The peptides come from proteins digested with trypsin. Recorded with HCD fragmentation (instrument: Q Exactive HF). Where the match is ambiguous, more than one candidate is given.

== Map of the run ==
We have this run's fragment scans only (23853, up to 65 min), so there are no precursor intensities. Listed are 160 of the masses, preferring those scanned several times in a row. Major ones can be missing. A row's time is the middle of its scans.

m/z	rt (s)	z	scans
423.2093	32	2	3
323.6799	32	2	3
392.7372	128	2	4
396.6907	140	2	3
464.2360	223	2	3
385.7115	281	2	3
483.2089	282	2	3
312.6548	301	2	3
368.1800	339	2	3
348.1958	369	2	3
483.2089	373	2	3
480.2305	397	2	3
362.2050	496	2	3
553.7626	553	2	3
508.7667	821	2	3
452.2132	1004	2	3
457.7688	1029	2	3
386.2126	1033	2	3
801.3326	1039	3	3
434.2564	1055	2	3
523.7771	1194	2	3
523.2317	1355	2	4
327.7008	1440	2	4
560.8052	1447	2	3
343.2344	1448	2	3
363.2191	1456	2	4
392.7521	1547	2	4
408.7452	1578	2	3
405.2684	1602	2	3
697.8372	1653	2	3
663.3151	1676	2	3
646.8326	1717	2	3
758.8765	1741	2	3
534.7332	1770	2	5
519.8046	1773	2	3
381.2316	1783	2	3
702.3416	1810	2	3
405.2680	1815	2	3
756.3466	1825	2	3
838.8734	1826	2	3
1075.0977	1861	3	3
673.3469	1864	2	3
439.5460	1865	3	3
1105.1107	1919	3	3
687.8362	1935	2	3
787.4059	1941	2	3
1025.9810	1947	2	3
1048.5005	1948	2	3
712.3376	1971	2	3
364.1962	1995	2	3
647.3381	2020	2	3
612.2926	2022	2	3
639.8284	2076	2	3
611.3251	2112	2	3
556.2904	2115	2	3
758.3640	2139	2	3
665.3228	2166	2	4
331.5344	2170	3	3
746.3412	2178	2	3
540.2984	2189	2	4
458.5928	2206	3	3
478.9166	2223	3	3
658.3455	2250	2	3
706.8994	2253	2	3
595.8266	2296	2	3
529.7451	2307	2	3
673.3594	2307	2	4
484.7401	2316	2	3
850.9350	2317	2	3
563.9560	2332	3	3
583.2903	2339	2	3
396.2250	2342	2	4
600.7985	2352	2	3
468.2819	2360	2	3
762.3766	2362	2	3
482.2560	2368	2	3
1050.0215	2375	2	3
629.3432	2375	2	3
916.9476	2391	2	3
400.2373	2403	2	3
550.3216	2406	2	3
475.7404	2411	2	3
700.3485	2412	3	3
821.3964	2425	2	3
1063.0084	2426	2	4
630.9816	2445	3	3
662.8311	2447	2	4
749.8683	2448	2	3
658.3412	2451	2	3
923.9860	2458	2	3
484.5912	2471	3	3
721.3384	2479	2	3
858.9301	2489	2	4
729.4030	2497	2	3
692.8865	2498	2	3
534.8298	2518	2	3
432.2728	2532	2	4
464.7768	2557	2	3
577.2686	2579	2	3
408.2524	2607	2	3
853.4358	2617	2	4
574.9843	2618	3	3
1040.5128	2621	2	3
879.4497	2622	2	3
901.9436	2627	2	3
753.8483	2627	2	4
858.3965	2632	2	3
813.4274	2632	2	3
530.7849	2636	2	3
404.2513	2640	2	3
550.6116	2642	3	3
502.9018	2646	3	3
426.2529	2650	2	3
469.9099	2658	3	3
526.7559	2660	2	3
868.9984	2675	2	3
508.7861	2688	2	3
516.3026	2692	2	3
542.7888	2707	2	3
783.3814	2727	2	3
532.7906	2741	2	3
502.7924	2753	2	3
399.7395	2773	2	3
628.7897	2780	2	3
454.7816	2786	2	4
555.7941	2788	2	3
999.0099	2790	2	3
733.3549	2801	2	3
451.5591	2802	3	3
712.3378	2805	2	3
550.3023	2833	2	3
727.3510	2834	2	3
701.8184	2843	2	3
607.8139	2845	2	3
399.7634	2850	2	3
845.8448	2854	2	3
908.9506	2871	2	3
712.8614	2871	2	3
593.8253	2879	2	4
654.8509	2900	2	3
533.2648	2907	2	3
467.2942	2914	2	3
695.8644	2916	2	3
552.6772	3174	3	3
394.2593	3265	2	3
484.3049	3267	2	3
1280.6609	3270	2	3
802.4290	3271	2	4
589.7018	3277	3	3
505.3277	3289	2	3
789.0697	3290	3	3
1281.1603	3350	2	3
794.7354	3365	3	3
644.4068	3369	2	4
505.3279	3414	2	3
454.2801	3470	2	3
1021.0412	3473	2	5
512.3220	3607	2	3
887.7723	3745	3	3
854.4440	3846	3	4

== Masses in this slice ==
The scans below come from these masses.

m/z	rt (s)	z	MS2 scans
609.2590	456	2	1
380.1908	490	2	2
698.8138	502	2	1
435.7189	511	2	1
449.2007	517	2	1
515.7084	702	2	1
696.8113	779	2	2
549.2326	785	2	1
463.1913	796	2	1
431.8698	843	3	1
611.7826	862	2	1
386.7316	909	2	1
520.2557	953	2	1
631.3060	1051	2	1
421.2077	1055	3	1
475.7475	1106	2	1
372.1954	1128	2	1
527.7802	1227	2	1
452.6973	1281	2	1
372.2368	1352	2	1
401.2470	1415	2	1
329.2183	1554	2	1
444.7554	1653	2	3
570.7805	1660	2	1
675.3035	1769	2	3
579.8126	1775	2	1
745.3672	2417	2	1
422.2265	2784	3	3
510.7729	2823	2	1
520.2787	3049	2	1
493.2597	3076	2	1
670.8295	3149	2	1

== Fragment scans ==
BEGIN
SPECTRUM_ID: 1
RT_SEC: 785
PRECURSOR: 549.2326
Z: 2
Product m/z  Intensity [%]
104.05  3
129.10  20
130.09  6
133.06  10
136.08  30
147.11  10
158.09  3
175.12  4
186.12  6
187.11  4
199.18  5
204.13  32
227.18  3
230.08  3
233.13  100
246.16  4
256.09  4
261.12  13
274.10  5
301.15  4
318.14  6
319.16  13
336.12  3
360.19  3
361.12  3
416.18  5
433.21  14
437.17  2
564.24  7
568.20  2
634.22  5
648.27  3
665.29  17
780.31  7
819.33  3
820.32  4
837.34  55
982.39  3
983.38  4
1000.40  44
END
Peptide matches:
1. PYGDTMNDGK [secure, 99%]
Fragment assignments: 147.11 [y1+], 204.13 [y2+], 319.16 [y3+], 564.24 [y5+], 665.29 [y6+], 780.31 [y7+], 837.34 [y8+], 1000.40 [y9+], 261.12 [b2+], 318.14 [b3+], 129.10 [y1-H2O+], 130.09 [y1-NH3+], 186.12 [y2-H2O+], 187.11 [y2-NH3+], 301.15 [y3-H2O+], 416.18 [y4-NH3+], 648.27 [y6-NH3+], 819.33 [y8-H2O+], 820.32 [y8-NH3+], 982.39 [y9-H2O+], 983.38 [y9-NH3+], 233.13 [a2+], 230.08 [int ND], 256.09 [int GDT-H2O], 274.10 [int GDT], 336.12 [int YGD], 361.12 [int MND], 437.17 [int YGDT], 104.05 [immonium M], 136.08 [immonium Y]

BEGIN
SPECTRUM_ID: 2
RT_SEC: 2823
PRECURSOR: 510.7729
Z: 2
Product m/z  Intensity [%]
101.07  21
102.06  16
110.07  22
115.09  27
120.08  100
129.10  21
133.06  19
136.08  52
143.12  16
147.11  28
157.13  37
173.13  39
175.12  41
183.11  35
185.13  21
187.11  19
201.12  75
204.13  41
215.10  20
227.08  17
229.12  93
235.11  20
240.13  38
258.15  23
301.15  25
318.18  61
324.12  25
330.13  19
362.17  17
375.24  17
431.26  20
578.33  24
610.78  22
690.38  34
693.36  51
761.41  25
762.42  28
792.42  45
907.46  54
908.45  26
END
Peptide matches:
1. IDVDFINGK [secure, 99%]
Fragment assignments: 147.11 [y1+], 204.13 [y2+], 318.18 [y3+], 431.26 [y4+], 578.33 [y5+], 693.36 [y6+], 792.42 [y7+], 907.46 [y8+], 229.12 [b2+], 129.10 [y1-H2O+], 187.11 [y2-NH3+], 301.15 [y3-NH3+], 201.12 [a2+], 215.10 [int DV], 330.13 [int DVD], 362.17 [int VDF], 120.08 [immonium F]

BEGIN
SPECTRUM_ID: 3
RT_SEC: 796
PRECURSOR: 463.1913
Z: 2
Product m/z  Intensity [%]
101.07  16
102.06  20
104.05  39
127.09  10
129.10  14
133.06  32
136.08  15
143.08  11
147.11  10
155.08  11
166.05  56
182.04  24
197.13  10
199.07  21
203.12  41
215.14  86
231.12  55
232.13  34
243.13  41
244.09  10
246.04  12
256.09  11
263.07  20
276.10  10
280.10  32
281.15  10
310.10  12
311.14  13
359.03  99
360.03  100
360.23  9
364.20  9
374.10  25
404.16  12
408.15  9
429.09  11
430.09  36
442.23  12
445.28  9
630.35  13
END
Peptide matches:
1. LESGMQNM(+15.99) [secure, 98%]
Fragment assignments: 166.05 [y1+], 280.10 [y2+], 408.15 [y3+], 243.13 [b2+], 263.07 [y2-NH3+], 215.14 [a2+], 276.10 [int SGM], 404.16 [int SGMQ], 101.07 [immonium Q], 102.06 [immonium E], 104.05 [immonium M]

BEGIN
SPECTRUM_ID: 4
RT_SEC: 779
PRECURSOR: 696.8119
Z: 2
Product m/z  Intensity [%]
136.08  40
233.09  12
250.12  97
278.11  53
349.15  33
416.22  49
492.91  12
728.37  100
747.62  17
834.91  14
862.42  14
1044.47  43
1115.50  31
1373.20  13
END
Peptide matches:
1. NYASNDPTNPSGR [probable, 85%]
Fragment assignments: 416.22 [y4+], 728.37 [y7+], 1044.47 [y10+], 1115.50 [y11+], 278.11 [b2+], 349.15 [b3+], 250.12 [a2+], 136.08 [immonium Y]

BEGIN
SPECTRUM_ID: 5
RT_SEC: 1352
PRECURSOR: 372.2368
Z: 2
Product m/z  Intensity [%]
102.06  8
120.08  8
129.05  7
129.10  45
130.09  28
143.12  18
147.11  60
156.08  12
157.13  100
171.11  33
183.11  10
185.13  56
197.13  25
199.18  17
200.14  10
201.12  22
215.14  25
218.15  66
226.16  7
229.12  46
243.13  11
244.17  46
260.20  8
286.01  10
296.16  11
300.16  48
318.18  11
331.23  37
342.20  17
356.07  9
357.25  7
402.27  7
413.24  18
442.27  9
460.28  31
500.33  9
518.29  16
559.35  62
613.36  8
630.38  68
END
Peptide matches:
1. LAVEIAK [secure, 99%]
Fragment assignments: 147.11 [y1+], 218.15 [y2+], 331.23 [y3+], 460.28 [y4+], 559.35 [y5+], 630.38 [y6+], 185.13 [b2+], 413.24 [b4+], 129.10 [y1-H2O+], 130.09 [y1-NH3+], 200.14 [y2-H2O+], 201.12 [y2-NH3+], 442.27 [y4-H2O+], 613.36 [y6-NH3+], 157.13 [a2+], 143.12 [int AV-CO], 171.11 [int AV], 215.14 [int EI-CO], 229.12 [int VE], 243.13 [int EI], 300.16 [int AVE], 342.20 [int VEI], 102.06 [immonium E]

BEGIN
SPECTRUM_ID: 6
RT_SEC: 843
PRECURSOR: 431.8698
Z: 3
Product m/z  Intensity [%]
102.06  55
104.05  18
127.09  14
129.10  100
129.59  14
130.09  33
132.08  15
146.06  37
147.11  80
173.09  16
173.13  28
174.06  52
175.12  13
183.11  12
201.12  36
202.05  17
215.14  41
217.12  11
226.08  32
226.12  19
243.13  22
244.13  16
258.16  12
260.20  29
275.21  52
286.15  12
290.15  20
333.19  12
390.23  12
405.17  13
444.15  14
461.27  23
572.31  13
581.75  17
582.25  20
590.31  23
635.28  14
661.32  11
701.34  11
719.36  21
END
Peptide matches:
1. IENW(+31.99)EEADKK [probable, 90%]
Fragment assignments: 147.11 [y1+], 275.21 [y2+], 390.23 [y3+], 461.27 [y4+], 590.31 [y5+], 719.36 [y6+], 243.13 [b2+], 129.10 [y1-H2O+], 130.09 [y1-NH3+], 129.59 [y2-NH3++], 572.31 [y5-H2O+], 701.34 [y6-H2O+], 581.75 [y9-H2O++], 582.25 [y9-NH3++], 215.14 [a2+], 102.06 [immonium E]

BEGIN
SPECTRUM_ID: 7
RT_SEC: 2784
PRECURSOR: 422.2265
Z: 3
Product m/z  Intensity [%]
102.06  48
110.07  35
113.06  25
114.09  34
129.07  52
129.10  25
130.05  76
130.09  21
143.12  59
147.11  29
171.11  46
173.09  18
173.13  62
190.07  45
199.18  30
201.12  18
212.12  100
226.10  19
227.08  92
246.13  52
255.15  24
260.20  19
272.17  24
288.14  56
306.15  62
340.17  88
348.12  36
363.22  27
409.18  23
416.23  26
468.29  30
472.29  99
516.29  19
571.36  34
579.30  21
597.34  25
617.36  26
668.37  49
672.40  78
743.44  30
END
Peptide matches: not identified

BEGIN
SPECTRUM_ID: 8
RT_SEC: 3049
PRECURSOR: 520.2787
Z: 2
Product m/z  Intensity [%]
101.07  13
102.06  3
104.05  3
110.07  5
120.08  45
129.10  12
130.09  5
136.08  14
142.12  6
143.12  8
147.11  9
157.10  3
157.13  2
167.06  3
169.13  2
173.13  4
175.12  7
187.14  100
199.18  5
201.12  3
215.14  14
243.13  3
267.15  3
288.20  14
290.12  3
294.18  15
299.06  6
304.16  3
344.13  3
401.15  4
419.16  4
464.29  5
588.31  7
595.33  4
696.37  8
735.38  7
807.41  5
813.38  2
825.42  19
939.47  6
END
Peptide matches:
1. TIETMGIFK [secure, 99%]
Fragment assignments: 147.11 [y1+], 294.18 [y2+], 464.29 [y4+], 595.33 [y5+], 696.37 [y6+], 825.42 [y7+], 215.14 [b2+], 129.10 [y1-H2O+], 130.09 [y1-NH3+], 807.41 [y7-H2O+], 187.14 [a2+], 243.13 [int IE], 290.12 [int TMG], 419.16 [int ETMG], 102.06 [immonium E], 104.05 [immonium M], 120.08 [immonium F]

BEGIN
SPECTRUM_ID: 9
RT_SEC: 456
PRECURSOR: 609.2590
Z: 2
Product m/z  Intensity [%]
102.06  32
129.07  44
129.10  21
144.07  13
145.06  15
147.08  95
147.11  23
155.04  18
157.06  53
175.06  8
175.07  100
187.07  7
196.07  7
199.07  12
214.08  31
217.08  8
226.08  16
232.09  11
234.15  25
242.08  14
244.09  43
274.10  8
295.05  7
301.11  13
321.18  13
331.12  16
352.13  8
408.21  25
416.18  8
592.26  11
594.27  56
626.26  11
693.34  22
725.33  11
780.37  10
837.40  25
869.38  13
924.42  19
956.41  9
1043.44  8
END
Peptide matches: not identified

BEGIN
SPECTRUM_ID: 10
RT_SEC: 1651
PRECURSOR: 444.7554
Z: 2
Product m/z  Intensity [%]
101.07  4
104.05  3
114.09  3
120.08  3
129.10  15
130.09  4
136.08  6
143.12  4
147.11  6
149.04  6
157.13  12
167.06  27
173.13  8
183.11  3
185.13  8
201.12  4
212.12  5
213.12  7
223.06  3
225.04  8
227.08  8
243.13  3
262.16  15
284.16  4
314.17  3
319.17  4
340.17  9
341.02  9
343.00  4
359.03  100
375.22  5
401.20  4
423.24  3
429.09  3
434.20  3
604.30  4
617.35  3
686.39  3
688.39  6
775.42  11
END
Peptide matches:
1. LSALEIDK [probable, 90%]
Fragment assignments: 147.11 [y1+], 375.22 [y3+], 617.35 [y5+], 688.39 [y6+], 775.42 [y7+], 201.12 [b2+], 129.10 [y1-H2O+], 130.09 [y1-NH3+], 183.11 [b2-H2O+], 173.13 [a2+]

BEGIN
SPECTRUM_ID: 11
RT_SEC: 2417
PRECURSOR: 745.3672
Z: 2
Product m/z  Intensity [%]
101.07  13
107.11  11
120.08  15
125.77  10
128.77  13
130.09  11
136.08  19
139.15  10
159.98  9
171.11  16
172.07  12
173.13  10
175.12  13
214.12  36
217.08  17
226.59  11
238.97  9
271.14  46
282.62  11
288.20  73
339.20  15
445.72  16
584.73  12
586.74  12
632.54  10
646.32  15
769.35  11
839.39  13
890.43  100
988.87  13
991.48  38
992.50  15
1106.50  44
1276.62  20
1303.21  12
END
Peptide matches:
1. VNGLDTPFGADDIR [secure, 99%]
Fragment assignments: 175.12 [y1+], 288.20 [y2+], 646.32 [y6+], 890.43 [y8+], 445.72 [y8++], 991.48 [y9+], 1106.50 [y10+], 1276.62 [y12+], 214.12 [b2+], 271.14 [b3+], 171.11 [int GL], 172.07 [int NG], 217.08 [int DT], 120.08 [immonium F]

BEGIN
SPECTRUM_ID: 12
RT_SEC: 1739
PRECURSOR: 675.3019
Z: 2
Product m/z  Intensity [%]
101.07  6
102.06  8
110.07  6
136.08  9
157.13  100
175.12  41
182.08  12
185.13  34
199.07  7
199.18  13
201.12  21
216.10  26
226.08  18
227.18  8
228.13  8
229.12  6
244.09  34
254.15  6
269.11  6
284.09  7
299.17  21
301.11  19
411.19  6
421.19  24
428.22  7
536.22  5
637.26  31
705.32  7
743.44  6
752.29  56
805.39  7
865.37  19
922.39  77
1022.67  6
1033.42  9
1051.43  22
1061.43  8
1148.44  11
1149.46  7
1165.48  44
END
Peptide matches:
1. AINEGIDTDMDR [secure, 99%]
Fragment assignments: 175.12 [y1+], 421.19 [y3+], 536.22 [y4+], 637.26 [y5+], 752.29 [y6+], 865.37 [y7+], 922.39 [y8+], 1051.43 [y9+], 1165.48 [y10+], 185.13 [b2+], 299.17 [b3+], 428.22 [b4+], 1033.42 [y9-H2O+], 1148.44 [y10-NH3+], 411.19 [b4-NH3+], 157.13 [a2+], 201.12 [int ID-CO], 216.10 [int NE-CO], 226.08 [int NE-H2O], 228.13 [int IN], 229.12 [int ID], 244.09 [int NE], 301.11 [int NEG], 102.06 [immonium E]

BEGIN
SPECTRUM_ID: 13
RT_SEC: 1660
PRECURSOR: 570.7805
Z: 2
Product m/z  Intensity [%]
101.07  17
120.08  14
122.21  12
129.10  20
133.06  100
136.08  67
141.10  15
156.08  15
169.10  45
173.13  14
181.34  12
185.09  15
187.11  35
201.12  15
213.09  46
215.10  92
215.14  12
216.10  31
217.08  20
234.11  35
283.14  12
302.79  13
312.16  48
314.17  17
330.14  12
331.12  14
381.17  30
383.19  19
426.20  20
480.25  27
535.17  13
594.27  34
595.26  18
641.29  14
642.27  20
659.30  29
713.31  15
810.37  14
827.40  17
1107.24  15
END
Peptide matches:
1. VDVPAPDVNTN [secure, 99%]
Fragment assignments: 133.06 [y1+], 234.11 [y2+], 659.30 [y6+], 827.40 [y8+], 215.10 [b2+], 314.17 [b3+], 216.10 [y2-H2O+], 217.08 [y2-NH3+], 330.14 [y3-H2O+], 331.12 [y3-NH3+], 641.29 [y6-H2O+], 642.27 [y6-NH3+], 713.31 [y7-NH3+], 810.37 [y8-NH3+], 187.11 [a2+], 141.10 [int PA-CO], 169.10 [int PA], 185.09 [int PD-CO], 213.09 [int PD], 312.16 [int DVP], 381.17 [int PAPD], 383.19 [int DVPA], 426.20 [int PDVN], 480.25 [int PAPDV]

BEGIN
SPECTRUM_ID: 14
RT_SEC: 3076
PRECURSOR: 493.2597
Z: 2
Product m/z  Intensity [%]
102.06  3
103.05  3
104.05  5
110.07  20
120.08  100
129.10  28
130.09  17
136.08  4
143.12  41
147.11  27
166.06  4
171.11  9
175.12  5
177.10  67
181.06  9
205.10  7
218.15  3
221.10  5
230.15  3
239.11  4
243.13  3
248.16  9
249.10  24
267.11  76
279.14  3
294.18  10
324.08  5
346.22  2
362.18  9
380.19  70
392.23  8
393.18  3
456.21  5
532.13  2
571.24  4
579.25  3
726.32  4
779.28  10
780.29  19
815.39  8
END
Peptide matches:
1. HEGPSAFLK [uncertain, 60%]
Fragment assignments: 147.11 [y1+], 267.11 [b2+], 579.25 [b6+], 726.32 [b7+], 129.10 [y1-H2O+], 130.09 [y1-NH3+], 249.10 [b2-H2O+], 239.11 [a2+], 102.06 [immonium E], 110.07 [immonium H], 120.08 [immonium F]

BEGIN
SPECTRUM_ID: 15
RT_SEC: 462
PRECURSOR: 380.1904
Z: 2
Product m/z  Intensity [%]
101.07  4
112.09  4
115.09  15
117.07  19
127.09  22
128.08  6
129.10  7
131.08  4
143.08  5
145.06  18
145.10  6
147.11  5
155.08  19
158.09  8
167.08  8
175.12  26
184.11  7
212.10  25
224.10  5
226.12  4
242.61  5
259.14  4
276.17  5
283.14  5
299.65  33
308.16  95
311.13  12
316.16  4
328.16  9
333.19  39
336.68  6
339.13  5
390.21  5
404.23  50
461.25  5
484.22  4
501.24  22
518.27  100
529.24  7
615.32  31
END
Peptide matches:
1. SGPNAGTR [secure, 99%]
Fragment assignments: 175.12 [y1+], 276.17 [y2+], 333.19 [y3+], 404.23 [y4+], 518.27 [y5+], 615.32 [y6+], 308.16 [y6++], 336.68 [y7++], 145.06 [b2+], 484.22 [b6+], 158.09 [y1-NH3+], 259.14 [y2-NH3+], 316.16 [y3-NH3+], 501.24 [y5-NH3+], 299.65 [y6-NH3++], 328.16 [y7-NH3++], 224.10 [b3-H2O+], 339.13 [b4-NH3+], 117.07 [a2+], 127.09 [int GP-CO], 155.08 [int GP], 184.11 [int PN-CO], 212.10 [int PN], 283.14 [int PNA], 112.09 [immonium R-NH3]

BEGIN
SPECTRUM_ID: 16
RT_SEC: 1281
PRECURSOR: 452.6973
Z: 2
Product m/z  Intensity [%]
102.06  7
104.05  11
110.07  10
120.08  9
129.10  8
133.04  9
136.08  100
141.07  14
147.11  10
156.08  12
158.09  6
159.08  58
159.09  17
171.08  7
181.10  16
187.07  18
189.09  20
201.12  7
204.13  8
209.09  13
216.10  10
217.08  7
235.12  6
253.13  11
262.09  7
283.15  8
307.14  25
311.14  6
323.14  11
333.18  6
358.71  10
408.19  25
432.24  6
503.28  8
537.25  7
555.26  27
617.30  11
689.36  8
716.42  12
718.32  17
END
Peptide matches:
1. DAYFTC(+57.02)K [secure, 99%]
Fragment assignments: 147.11 [y1+], 307.14 [y2+], 408.19 [y3+], 555.26 [y4+], 718.32 [y5+], 187.07 [b2+], 129.10 [y1-H2O+], 537.25 [y4-H2O+], 159.08 [a2+], 262.09 [int TC(+57.02)], 283.15 [int YF-CO], 311.14 [int YF], 120.08 [immonium F], 133.04 [immonium C(cam)], 136.08 [immonium Y]

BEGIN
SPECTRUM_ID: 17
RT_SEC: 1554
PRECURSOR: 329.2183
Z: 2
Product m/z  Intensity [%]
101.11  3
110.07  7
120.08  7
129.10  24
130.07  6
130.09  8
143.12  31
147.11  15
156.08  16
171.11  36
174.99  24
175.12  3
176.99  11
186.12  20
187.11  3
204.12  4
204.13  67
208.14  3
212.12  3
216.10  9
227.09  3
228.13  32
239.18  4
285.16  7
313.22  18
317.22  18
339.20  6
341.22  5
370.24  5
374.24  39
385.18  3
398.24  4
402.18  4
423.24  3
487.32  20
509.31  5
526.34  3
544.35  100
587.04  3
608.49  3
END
Peptide matches:
1. IGLGLGK [secure, 99%]
Fragment assignments: 147.11 [y1+], 204.13 [y2+], 317.22 [y3+], 374.24 [y4+], 487.32 [y5+], 544.35 [y6+], 171.11 [b2+], 341.22 [b4+], 129.10 [y1-H2O+], 130.09 [y1-NH3+], 186.12 [y2-H2O+], 187.11 [y2-NH3+], 143.12 [a2+], 313.22 [a4+], 228.13 [int GLG], 101.11 [immonium K]

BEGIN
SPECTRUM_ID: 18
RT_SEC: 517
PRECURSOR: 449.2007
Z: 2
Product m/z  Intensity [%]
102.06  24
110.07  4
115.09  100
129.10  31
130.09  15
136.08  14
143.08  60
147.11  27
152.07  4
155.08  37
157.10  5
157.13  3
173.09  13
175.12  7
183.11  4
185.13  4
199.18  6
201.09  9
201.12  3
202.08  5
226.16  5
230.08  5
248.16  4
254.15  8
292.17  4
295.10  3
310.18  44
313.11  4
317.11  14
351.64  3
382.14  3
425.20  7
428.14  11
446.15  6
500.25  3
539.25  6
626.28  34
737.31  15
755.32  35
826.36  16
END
Peptide matches:
1. AAESNDYK [secure, 99%]
Fragment assignments: 147.11 [y1+], 310.18 [y2+], 425.20 [y3+], 539.25 [y4+], 626.28 [y5+], 755.32 [y6+], 826.36 [y7+], 143.08 [b2+], 129.10 [y1-H2O+], 130.09 [y1-NH3+], 292.17 [y2-H2O+], 737.31 [y6-H2O+], 115.09 [a2+], 173.09 [int AE-CO], 201.09 [int AE], 202.08 [int SN], 230.08 [int ND], 317.11 [int SND], 446.15 [int ESND], 102.06 [immonium E], 136.08 [immonium Y]

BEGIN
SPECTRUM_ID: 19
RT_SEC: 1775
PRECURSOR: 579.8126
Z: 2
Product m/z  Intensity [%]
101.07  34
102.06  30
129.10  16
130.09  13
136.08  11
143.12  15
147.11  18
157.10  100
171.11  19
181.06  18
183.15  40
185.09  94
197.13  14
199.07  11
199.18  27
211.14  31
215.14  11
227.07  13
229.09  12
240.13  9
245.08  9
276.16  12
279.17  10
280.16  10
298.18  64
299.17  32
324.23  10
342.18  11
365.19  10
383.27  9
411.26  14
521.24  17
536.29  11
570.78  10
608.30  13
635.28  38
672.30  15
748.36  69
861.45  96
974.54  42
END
Peptide matches:
1. SPIIINNMEK [secure, 99%]
Fragment assignments: 147.11 [y1+], 276.16 [y2+], 521.24 [y4+], 635.28 [y5+], 748.36 [y6+], 861.45 [y7+], 974.54 [y8+], 536.29 [y9++], 185.09 [b2+], 298.18 [b3+], 411.26 [b4+], 129.10 [y1-H2O+], 130.09 [y1-NH3+], 280.16 [b3-H2O+], 157.10 [a2+], 383.27 [a4+], 183.15 [int PI-CO], 211.14 [int PI], 229.09 [int NN], 324.23 [int PII], 342.18 [int INN], 102.06 [immonium E]

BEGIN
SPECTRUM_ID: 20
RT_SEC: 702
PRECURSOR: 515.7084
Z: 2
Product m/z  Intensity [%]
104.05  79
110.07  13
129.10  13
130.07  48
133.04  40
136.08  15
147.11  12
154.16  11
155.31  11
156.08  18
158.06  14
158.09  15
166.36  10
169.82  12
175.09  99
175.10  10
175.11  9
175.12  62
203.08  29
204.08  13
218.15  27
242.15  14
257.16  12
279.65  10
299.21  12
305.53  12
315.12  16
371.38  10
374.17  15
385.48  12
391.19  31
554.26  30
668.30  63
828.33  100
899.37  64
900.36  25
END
Peptide matches:
1. MAC(+57.02)NYSER [secure, 99%]
Fragment assignments: 175.12 [y1+], 391.19 [y3+], 554.26 [y4+], 668.30 [y5+], 828.33 [y6+], 899.37 [y7+], 203.08 [b2+], 158.09 [y1-NH3+], 374.17 [y3-NH3+], 175.09 [a2+], 104.05 [immonium M], 133.04 [immonium C(cam)], 136.08 [immonium Y]

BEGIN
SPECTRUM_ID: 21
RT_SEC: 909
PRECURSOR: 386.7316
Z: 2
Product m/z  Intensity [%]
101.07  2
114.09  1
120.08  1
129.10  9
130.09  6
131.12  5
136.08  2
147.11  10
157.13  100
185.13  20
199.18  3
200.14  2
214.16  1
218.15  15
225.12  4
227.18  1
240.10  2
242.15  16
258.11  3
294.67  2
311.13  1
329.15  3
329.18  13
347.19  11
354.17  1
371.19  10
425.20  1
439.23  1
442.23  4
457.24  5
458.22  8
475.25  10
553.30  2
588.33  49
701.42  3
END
Peptide matches:
1. AILQEAK [secure, 99%]
Fragment assignments: 147.11 [y1+], 218.15 [y2+], 347.19 [y3+], 475.25 [y4+], 588.33 [y5+], 294.67 [y5++], 701.42 [y6+], 185.13 [b2+], 129.10 [y1-H2O+], 130.09 [y1-NH3+], 200.14 [y2-H2O+], 329.18 [y3-H2O+], 457.24 [y4-H2O+], 458.22 [y4-NH3+], 157.13 [a2+], 199.18 [int IL-CO], 214.16 [int LQ-CO], 227.18 [int IL], 240.10 [int QE-H2O], 242.15 [int LQ], 258.11 [int QE], 311.13 [int QEA-H2O], 329.15 [int QEA], 371.19 [int LQE], 442.23 [int LQEA], 101.07 [immonium Q]

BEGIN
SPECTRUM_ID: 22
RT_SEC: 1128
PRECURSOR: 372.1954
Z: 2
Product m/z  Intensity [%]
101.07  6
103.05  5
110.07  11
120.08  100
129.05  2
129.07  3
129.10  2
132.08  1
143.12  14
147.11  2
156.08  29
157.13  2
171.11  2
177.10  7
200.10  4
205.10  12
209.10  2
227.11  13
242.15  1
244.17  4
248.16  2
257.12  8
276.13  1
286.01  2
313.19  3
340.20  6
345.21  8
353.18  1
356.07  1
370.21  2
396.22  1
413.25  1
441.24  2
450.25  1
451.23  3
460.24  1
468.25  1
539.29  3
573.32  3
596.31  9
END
Peptide matches: no confident match

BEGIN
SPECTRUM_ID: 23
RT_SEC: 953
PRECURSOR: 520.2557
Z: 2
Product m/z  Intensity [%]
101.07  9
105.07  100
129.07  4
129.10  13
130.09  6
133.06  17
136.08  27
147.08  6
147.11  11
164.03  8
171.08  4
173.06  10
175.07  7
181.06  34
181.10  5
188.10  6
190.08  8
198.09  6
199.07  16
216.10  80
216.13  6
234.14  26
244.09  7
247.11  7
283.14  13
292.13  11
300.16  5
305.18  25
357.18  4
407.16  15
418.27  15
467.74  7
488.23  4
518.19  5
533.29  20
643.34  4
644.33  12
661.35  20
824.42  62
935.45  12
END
Peptide matches:
1. SQYQDLASK [secure, 99%]
Fragment assignments: 147.11 [y1+], 234.14 [y2+], 305.18 [y3+], 418.27 [y4+], 533.29 [y5+], 661.35 [y6+], 824.42 [y7+], 216.10 [b2+], 129.10 [y1-H2O+], 130.09 [y1-NH3+], 216.13 [y2-H2O+], 643.34 [y6-H2O+], 644.33 [y6-NH3+], 935.45 [y8-NH3+], 467.74 [y8-H2O++], 198.09 [b2-H2O+], 199.07 [b2-NH3+], 188.10 [a2+], 244.09 [int QD], 292.13 [int QY], 300.16 [int DLA], 357.18 [int QDL], 407.16 [int YQD], 101.07 [immonium Q], 136.08 [immonium Y]

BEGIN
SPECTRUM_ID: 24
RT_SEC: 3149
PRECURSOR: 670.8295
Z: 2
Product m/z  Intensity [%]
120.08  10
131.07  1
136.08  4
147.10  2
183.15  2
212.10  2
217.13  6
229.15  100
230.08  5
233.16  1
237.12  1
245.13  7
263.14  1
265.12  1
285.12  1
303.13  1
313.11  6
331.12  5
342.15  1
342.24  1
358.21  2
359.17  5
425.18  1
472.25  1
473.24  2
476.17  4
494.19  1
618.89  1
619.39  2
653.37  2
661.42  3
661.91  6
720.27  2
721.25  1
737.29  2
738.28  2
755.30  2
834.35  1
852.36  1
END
Peptide matches:
1. DNTYFNPFIPL [secure, 99%]
Fragment assignments: 229.15 [y2+], 342.24 [y3+], 230.08 [b2+], 331.12 [b3+], 494.19 [b4+], 755.30 [b6+], 852.36 [b7+], 313.11 [b3-H2O+], 476.17 [b4-H2O+], 737.29 [b6-H2O+], 834.35 [b7-H2O+], 303.13 [a3+], 212.10 [int NP], 217.13 [int PF-CO], 237.12 [int TY-CO], 245.13 [int PF], 265.12 [int TY], 358.21 [int PFI], 359.17 [int FNP], 425.18 [int YFN], 472.25 [int NPFI], 120.08 [immonium F], 136.08 [immonium Y]

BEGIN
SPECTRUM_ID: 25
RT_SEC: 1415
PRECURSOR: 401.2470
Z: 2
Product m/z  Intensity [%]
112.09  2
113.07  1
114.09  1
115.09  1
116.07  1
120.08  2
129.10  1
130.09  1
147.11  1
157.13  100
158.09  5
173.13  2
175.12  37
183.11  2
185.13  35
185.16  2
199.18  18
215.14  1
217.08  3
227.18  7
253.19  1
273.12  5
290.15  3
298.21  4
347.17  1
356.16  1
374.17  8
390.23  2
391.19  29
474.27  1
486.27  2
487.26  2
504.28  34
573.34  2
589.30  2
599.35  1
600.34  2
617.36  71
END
Peptide matches:
1. AILITDR [secure, 98%]
Fragment assignments: 175.12 [y1+], 290.15 [y2+], 391.19 [y3+], 504.28 [y4+], 617.36 [y5+], 185.13 [b2+], 298.21 [b3+], 158.09 [y1-NH3+], 273.12 [y2-NH3+], 374.17 [y3-NH3+], 486.27 [y4-H2O+], 487.26 [y4-NH3+], 599.35 [y5-H2O+], 600.34 [y5-NH3+], 157.13 [a2+], 199.18 [int IL-CO], 215.14 [int IT], 217.08 [int TD], 227.18 [int IL], 112.09 [immonium R-NH3]

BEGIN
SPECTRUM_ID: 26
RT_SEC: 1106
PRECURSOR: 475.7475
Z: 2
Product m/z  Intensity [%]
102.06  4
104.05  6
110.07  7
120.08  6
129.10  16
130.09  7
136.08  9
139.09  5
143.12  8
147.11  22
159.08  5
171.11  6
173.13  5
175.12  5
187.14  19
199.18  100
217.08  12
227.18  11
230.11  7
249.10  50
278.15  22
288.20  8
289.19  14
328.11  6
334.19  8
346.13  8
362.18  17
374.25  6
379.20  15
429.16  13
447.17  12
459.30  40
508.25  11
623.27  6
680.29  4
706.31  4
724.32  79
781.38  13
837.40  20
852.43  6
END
Peptide matches:
1. IITDETMK [secure, 99%]
Fragment assignments: 147.11 [y1+], 278.15 [y2+], 379.20 [y3+], 508.25 [y4+], 623.27 [y5+], 724.32 [y6+], 837.40 [y7+], 227.18 [b2+], 129.10 [y1-H2O+], 130.09 [y1-NH3+], 362.18 [y3-NH3+], 706.31 [y6-H2O+], 199.18 [a2+], 217.08 [int TD], 328.11 [int TDE-H2O], 346.13 [int TDE], 447.17 [int TDET], 102.06 [immonium E], 104.05 [immonium M]

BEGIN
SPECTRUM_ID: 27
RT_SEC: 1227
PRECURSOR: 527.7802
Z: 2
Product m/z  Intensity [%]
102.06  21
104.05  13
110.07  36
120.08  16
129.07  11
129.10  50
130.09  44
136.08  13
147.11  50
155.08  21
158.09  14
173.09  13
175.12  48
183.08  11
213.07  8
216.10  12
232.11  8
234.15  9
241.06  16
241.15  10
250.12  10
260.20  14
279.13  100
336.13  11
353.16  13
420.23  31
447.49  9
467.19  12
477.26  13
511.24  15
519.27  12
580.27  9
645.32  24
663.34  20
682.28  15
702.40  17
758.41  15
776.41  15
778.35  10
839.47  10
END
Peptide matches:
1. TNHEAELIK [secure, 99%]
Fragment assignments: 147.11 [y1+], 260.20 [y2+], 702.40 [y6+], 839.47 [y7+], 420.23 [y7++], 477.26 [y8++], 216.10 [b2+], 353.16 [b3+], 682.28 [b6+], 129.10 [y1-H2O+], 130.09 [y1-NH3+], 336.13 [b3-NH3+], 778.35 [b7-NH3+], 519.27 [p-NH3++], 467.19 [int HEAE], 102.06 [immonium E], 110.07 [immonium H]

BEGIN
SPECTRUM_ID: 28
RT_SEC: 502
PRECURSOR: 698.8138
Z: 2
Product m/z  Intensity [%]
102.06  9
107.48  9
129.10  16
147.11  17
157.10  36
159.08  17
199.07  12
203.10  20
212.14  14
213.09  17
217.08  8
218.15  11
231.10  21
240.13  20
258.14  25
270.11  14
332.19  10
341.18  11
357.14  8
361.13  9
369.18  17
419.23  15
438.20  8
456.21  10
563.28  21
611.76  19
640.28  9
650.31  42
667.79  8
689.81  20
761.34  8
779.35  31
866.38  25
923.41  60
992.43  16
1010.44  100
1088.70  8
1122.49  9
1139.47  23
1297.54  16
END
Peptide matches:
1. VGTESGSESGSSNAK [secure, 99%]
Fragment assignments: 147.11 [y1+], 218.15 [y2+], 332.19 [y3+], 419.23 [y4+], 563.28 [y6+], 650.31 [y7+], 779.35 [y8+], 866.38 [y9+], 923.41 [y10+], 1010.44 [y11+], 1139.47 [y12+], 1297.54 [y14+], 157.10 [b2+], 258.14 [b3+], 761.34 [y8-H2O+], 992.43 [y11-H2O+], 611.76 [y13-H2O++], 240.13 [b3-H2O+], 369.18 [b4-H2O+], 456.21 [b5-H2O+], 129.10 [a2+], 689.81 [p-H2O++], 159.08 [int GT], 199.07 [int ES-H2O], 203.10 [int TE-CO], 213.09 [int TE-H2O], 217.08 [int ES], 231.10 [int TE], 361.13 [int ESGS], 102.06 [immonium E]

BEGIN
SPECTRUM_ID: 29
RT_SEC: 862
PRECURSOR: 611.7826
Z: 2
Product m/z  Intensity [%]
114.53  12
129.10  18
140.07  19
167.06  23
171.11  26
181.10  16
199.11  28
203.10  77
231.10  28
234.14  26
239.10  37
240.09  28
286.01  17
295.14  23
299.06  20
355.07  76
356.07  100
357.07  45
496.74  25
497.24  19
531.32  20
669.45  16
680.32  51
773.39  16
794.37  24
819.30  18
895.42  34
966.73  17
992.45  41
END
Peptide matches:
1. TEPTNPYGESK [probable, 95%]
Fragment assignments: 234.14 [y2+], 680.32 [y6+], 794.37 [y7+], 895.42 [y8+], 992.45 [y9+], 496.74 [y9++], 231.10 [b2+], 129.10 [y1-H2O+], 203.10 [a2+]

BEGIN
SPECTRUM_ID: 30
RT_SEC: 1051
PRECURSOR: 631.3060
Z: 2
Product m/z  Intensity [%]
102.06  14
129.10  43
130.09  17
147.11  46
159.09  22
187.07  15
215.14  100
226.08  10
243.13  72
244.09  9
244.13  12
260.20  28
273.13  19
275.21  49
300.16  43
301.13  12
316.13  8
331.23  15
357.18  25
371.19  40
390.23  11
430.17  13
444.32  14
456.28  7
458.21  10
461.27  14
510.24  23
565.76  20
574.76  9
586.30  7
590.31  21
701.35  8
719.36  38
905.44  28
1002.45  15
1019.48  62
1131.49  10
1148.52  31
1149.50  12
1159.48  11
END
Relative to scan 6, this peptide measures about 31.99 Da lighter. Recurring here: scan 6's b2+, y1+, y2+, y3+, y4+, y5+ and y6+.
Peptide matches:
1. IENWEEADKK [secure, 99%]
Fragment assignments: 147.11 [y1+], 275.21 [y2+], 390.23 [y3+], 461.27 [y4+], 590.31 [y5+], 719.36 [y6+], 905.44 [y7+], 1019.48 [y8+], 510.24 [y8++], 1148.52 [y9+], 574.76 [y9++], 243.13 [b2+], 357.18 [b3+], 129.10 [y1-H2O+], 130.09 [y1-NH3+], 701.35 [y6-H2O+], 1002.45 [y8-NH3+], 1131.49 [y9-NH3+], 565.76 [y9-H2O++], 215.14 [a2+], 187.07 [int AD], 226.08 [int EN-H2O], 244.09 [int EN], 273.13 [int NW-CO], 301.13 [int NW], 316.13 [int WE], 430.17 [int ENW], 102.06 [immonium E], 159.09 [immonium W]

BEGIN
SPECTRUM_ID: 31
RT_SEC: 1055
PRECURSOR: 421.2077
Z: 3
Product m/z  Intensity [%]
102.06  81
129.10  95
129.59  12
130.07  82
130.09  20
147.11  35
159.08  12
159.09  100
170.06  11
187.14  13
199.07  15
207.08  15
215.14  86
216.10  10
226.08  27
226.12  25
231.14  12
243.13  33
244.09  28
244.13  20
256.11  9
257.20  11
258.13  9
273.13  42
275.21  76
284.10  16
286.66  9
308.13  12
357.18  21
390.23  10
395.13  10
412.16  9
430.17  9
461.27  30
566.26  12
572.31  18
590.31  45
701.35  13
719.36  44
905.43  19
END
The same neutral mass as scan 30, in a different charge state and at about the same time. The peaks in common include scan 30's b3+, y1+, y2+, y3+, y4+, y5+, y6+ and y7+.
Peptide matches:
1. IENWEEADKK [secure, 99%]
Fragment assignments: 147.11 [y1+], 275.21 [y2+], 390.23 [y3+], 461.27 [y4+], 231.14 [y4++], 590.31 [y5+], 719.36 [y6+], 905.43 [y7+], 243.13 [b2+], 357.18 [b3+], 129.10 [y1-H2O+], 130.09 [y1-NH3+], 257.20 [y2-H2O+], 129.59 [y2-NH3++], 572.31 [y5-H2O+], 286.66 [y5-H2O++], 701.35 [y6-H2O+], 215.14 [a2+], 216.10 [int EN-CO], 226.08 [int EN-H2O], 244.09 [int EN], 244.13 [int DK], 412.16 [int ENW-H2O], 430.17 [int ENW], 102.06 [immonium E], 159.09 [immonium W]

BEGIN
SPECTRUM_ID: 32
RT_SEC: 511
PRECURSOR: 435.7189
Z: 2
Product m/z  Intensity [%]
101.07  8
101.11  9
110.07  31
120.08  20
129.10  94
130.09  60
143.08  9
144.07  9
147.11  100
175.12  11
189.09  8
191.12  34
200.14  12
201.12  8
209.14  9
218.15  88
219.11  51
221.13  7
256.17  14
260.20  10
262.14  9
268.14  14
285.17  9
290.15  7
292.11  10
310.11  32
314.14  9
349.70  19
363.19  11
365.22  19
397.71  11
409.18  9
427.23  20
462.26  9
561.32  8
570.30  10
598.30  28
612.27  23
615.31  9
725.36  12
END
Peptide matches:
1. GDHVVTDK [secure, 99%]
Fragment assignments: 147.11 [y1+], 262.14 [y2+], 363.19 [y3+], 462.26 [y4+], 561.32 [y5+], 349.70 [y6++], 310.11 [b3+], 409.18 [b4+], 129.10 [y1-H2O+], 130.09 [y1-NH3+], 292.11 [b3-H2O+], 101.11 [immonium K], 110.07 [immonium H]

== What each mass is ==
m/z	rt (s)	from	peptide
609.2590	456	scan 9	not assigned
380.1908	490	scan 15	SGPNAGTR
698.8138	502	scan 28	VGTESGSESGSSNAK
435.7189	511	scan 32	GDHVVTDK
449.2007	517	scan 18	AAESNDYK
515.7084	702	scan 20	MAC(+57.02)NYSER
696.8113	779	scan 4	NYASNDPTNPSGR
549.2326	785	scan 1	PYGDTMNDGK
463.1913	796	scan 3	LESGMQNM(+15.99)
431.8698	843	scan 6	IENW(+31.99)EEADKK
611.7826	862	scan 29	TEPTNPYGESK
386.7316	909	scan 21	AILQEAK
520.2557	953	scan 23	SQYQDLASK
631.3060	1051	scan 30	IENWEEADKK
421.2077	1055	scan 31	IENWEEADKK
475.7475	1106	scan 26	IITDETMK
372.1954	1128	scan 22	not assigned
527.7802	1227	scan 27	TNHEAELIK
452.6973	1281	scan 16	DAYFTC(+57.02)K
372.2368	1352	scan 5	LAVEIAK
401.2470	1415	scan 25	AILITDR
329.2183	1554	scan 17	IGLGLGK
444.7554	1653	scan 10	LSALEIDK
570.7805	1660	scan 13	VDVPAPDVNTN
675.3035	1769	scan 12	AINEGIDTDMDR
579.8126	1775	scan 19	SPIIINNMEK
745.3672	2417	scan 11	VNGLDTPFGADDIR
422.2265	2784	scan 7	not assigned
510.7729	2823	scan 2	IDVDFINGK
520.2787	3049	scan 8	TIETMGIFK
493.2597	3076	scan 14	HEGPSAFLK (uncertain)
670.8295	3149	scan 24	DNTYFNPFIPL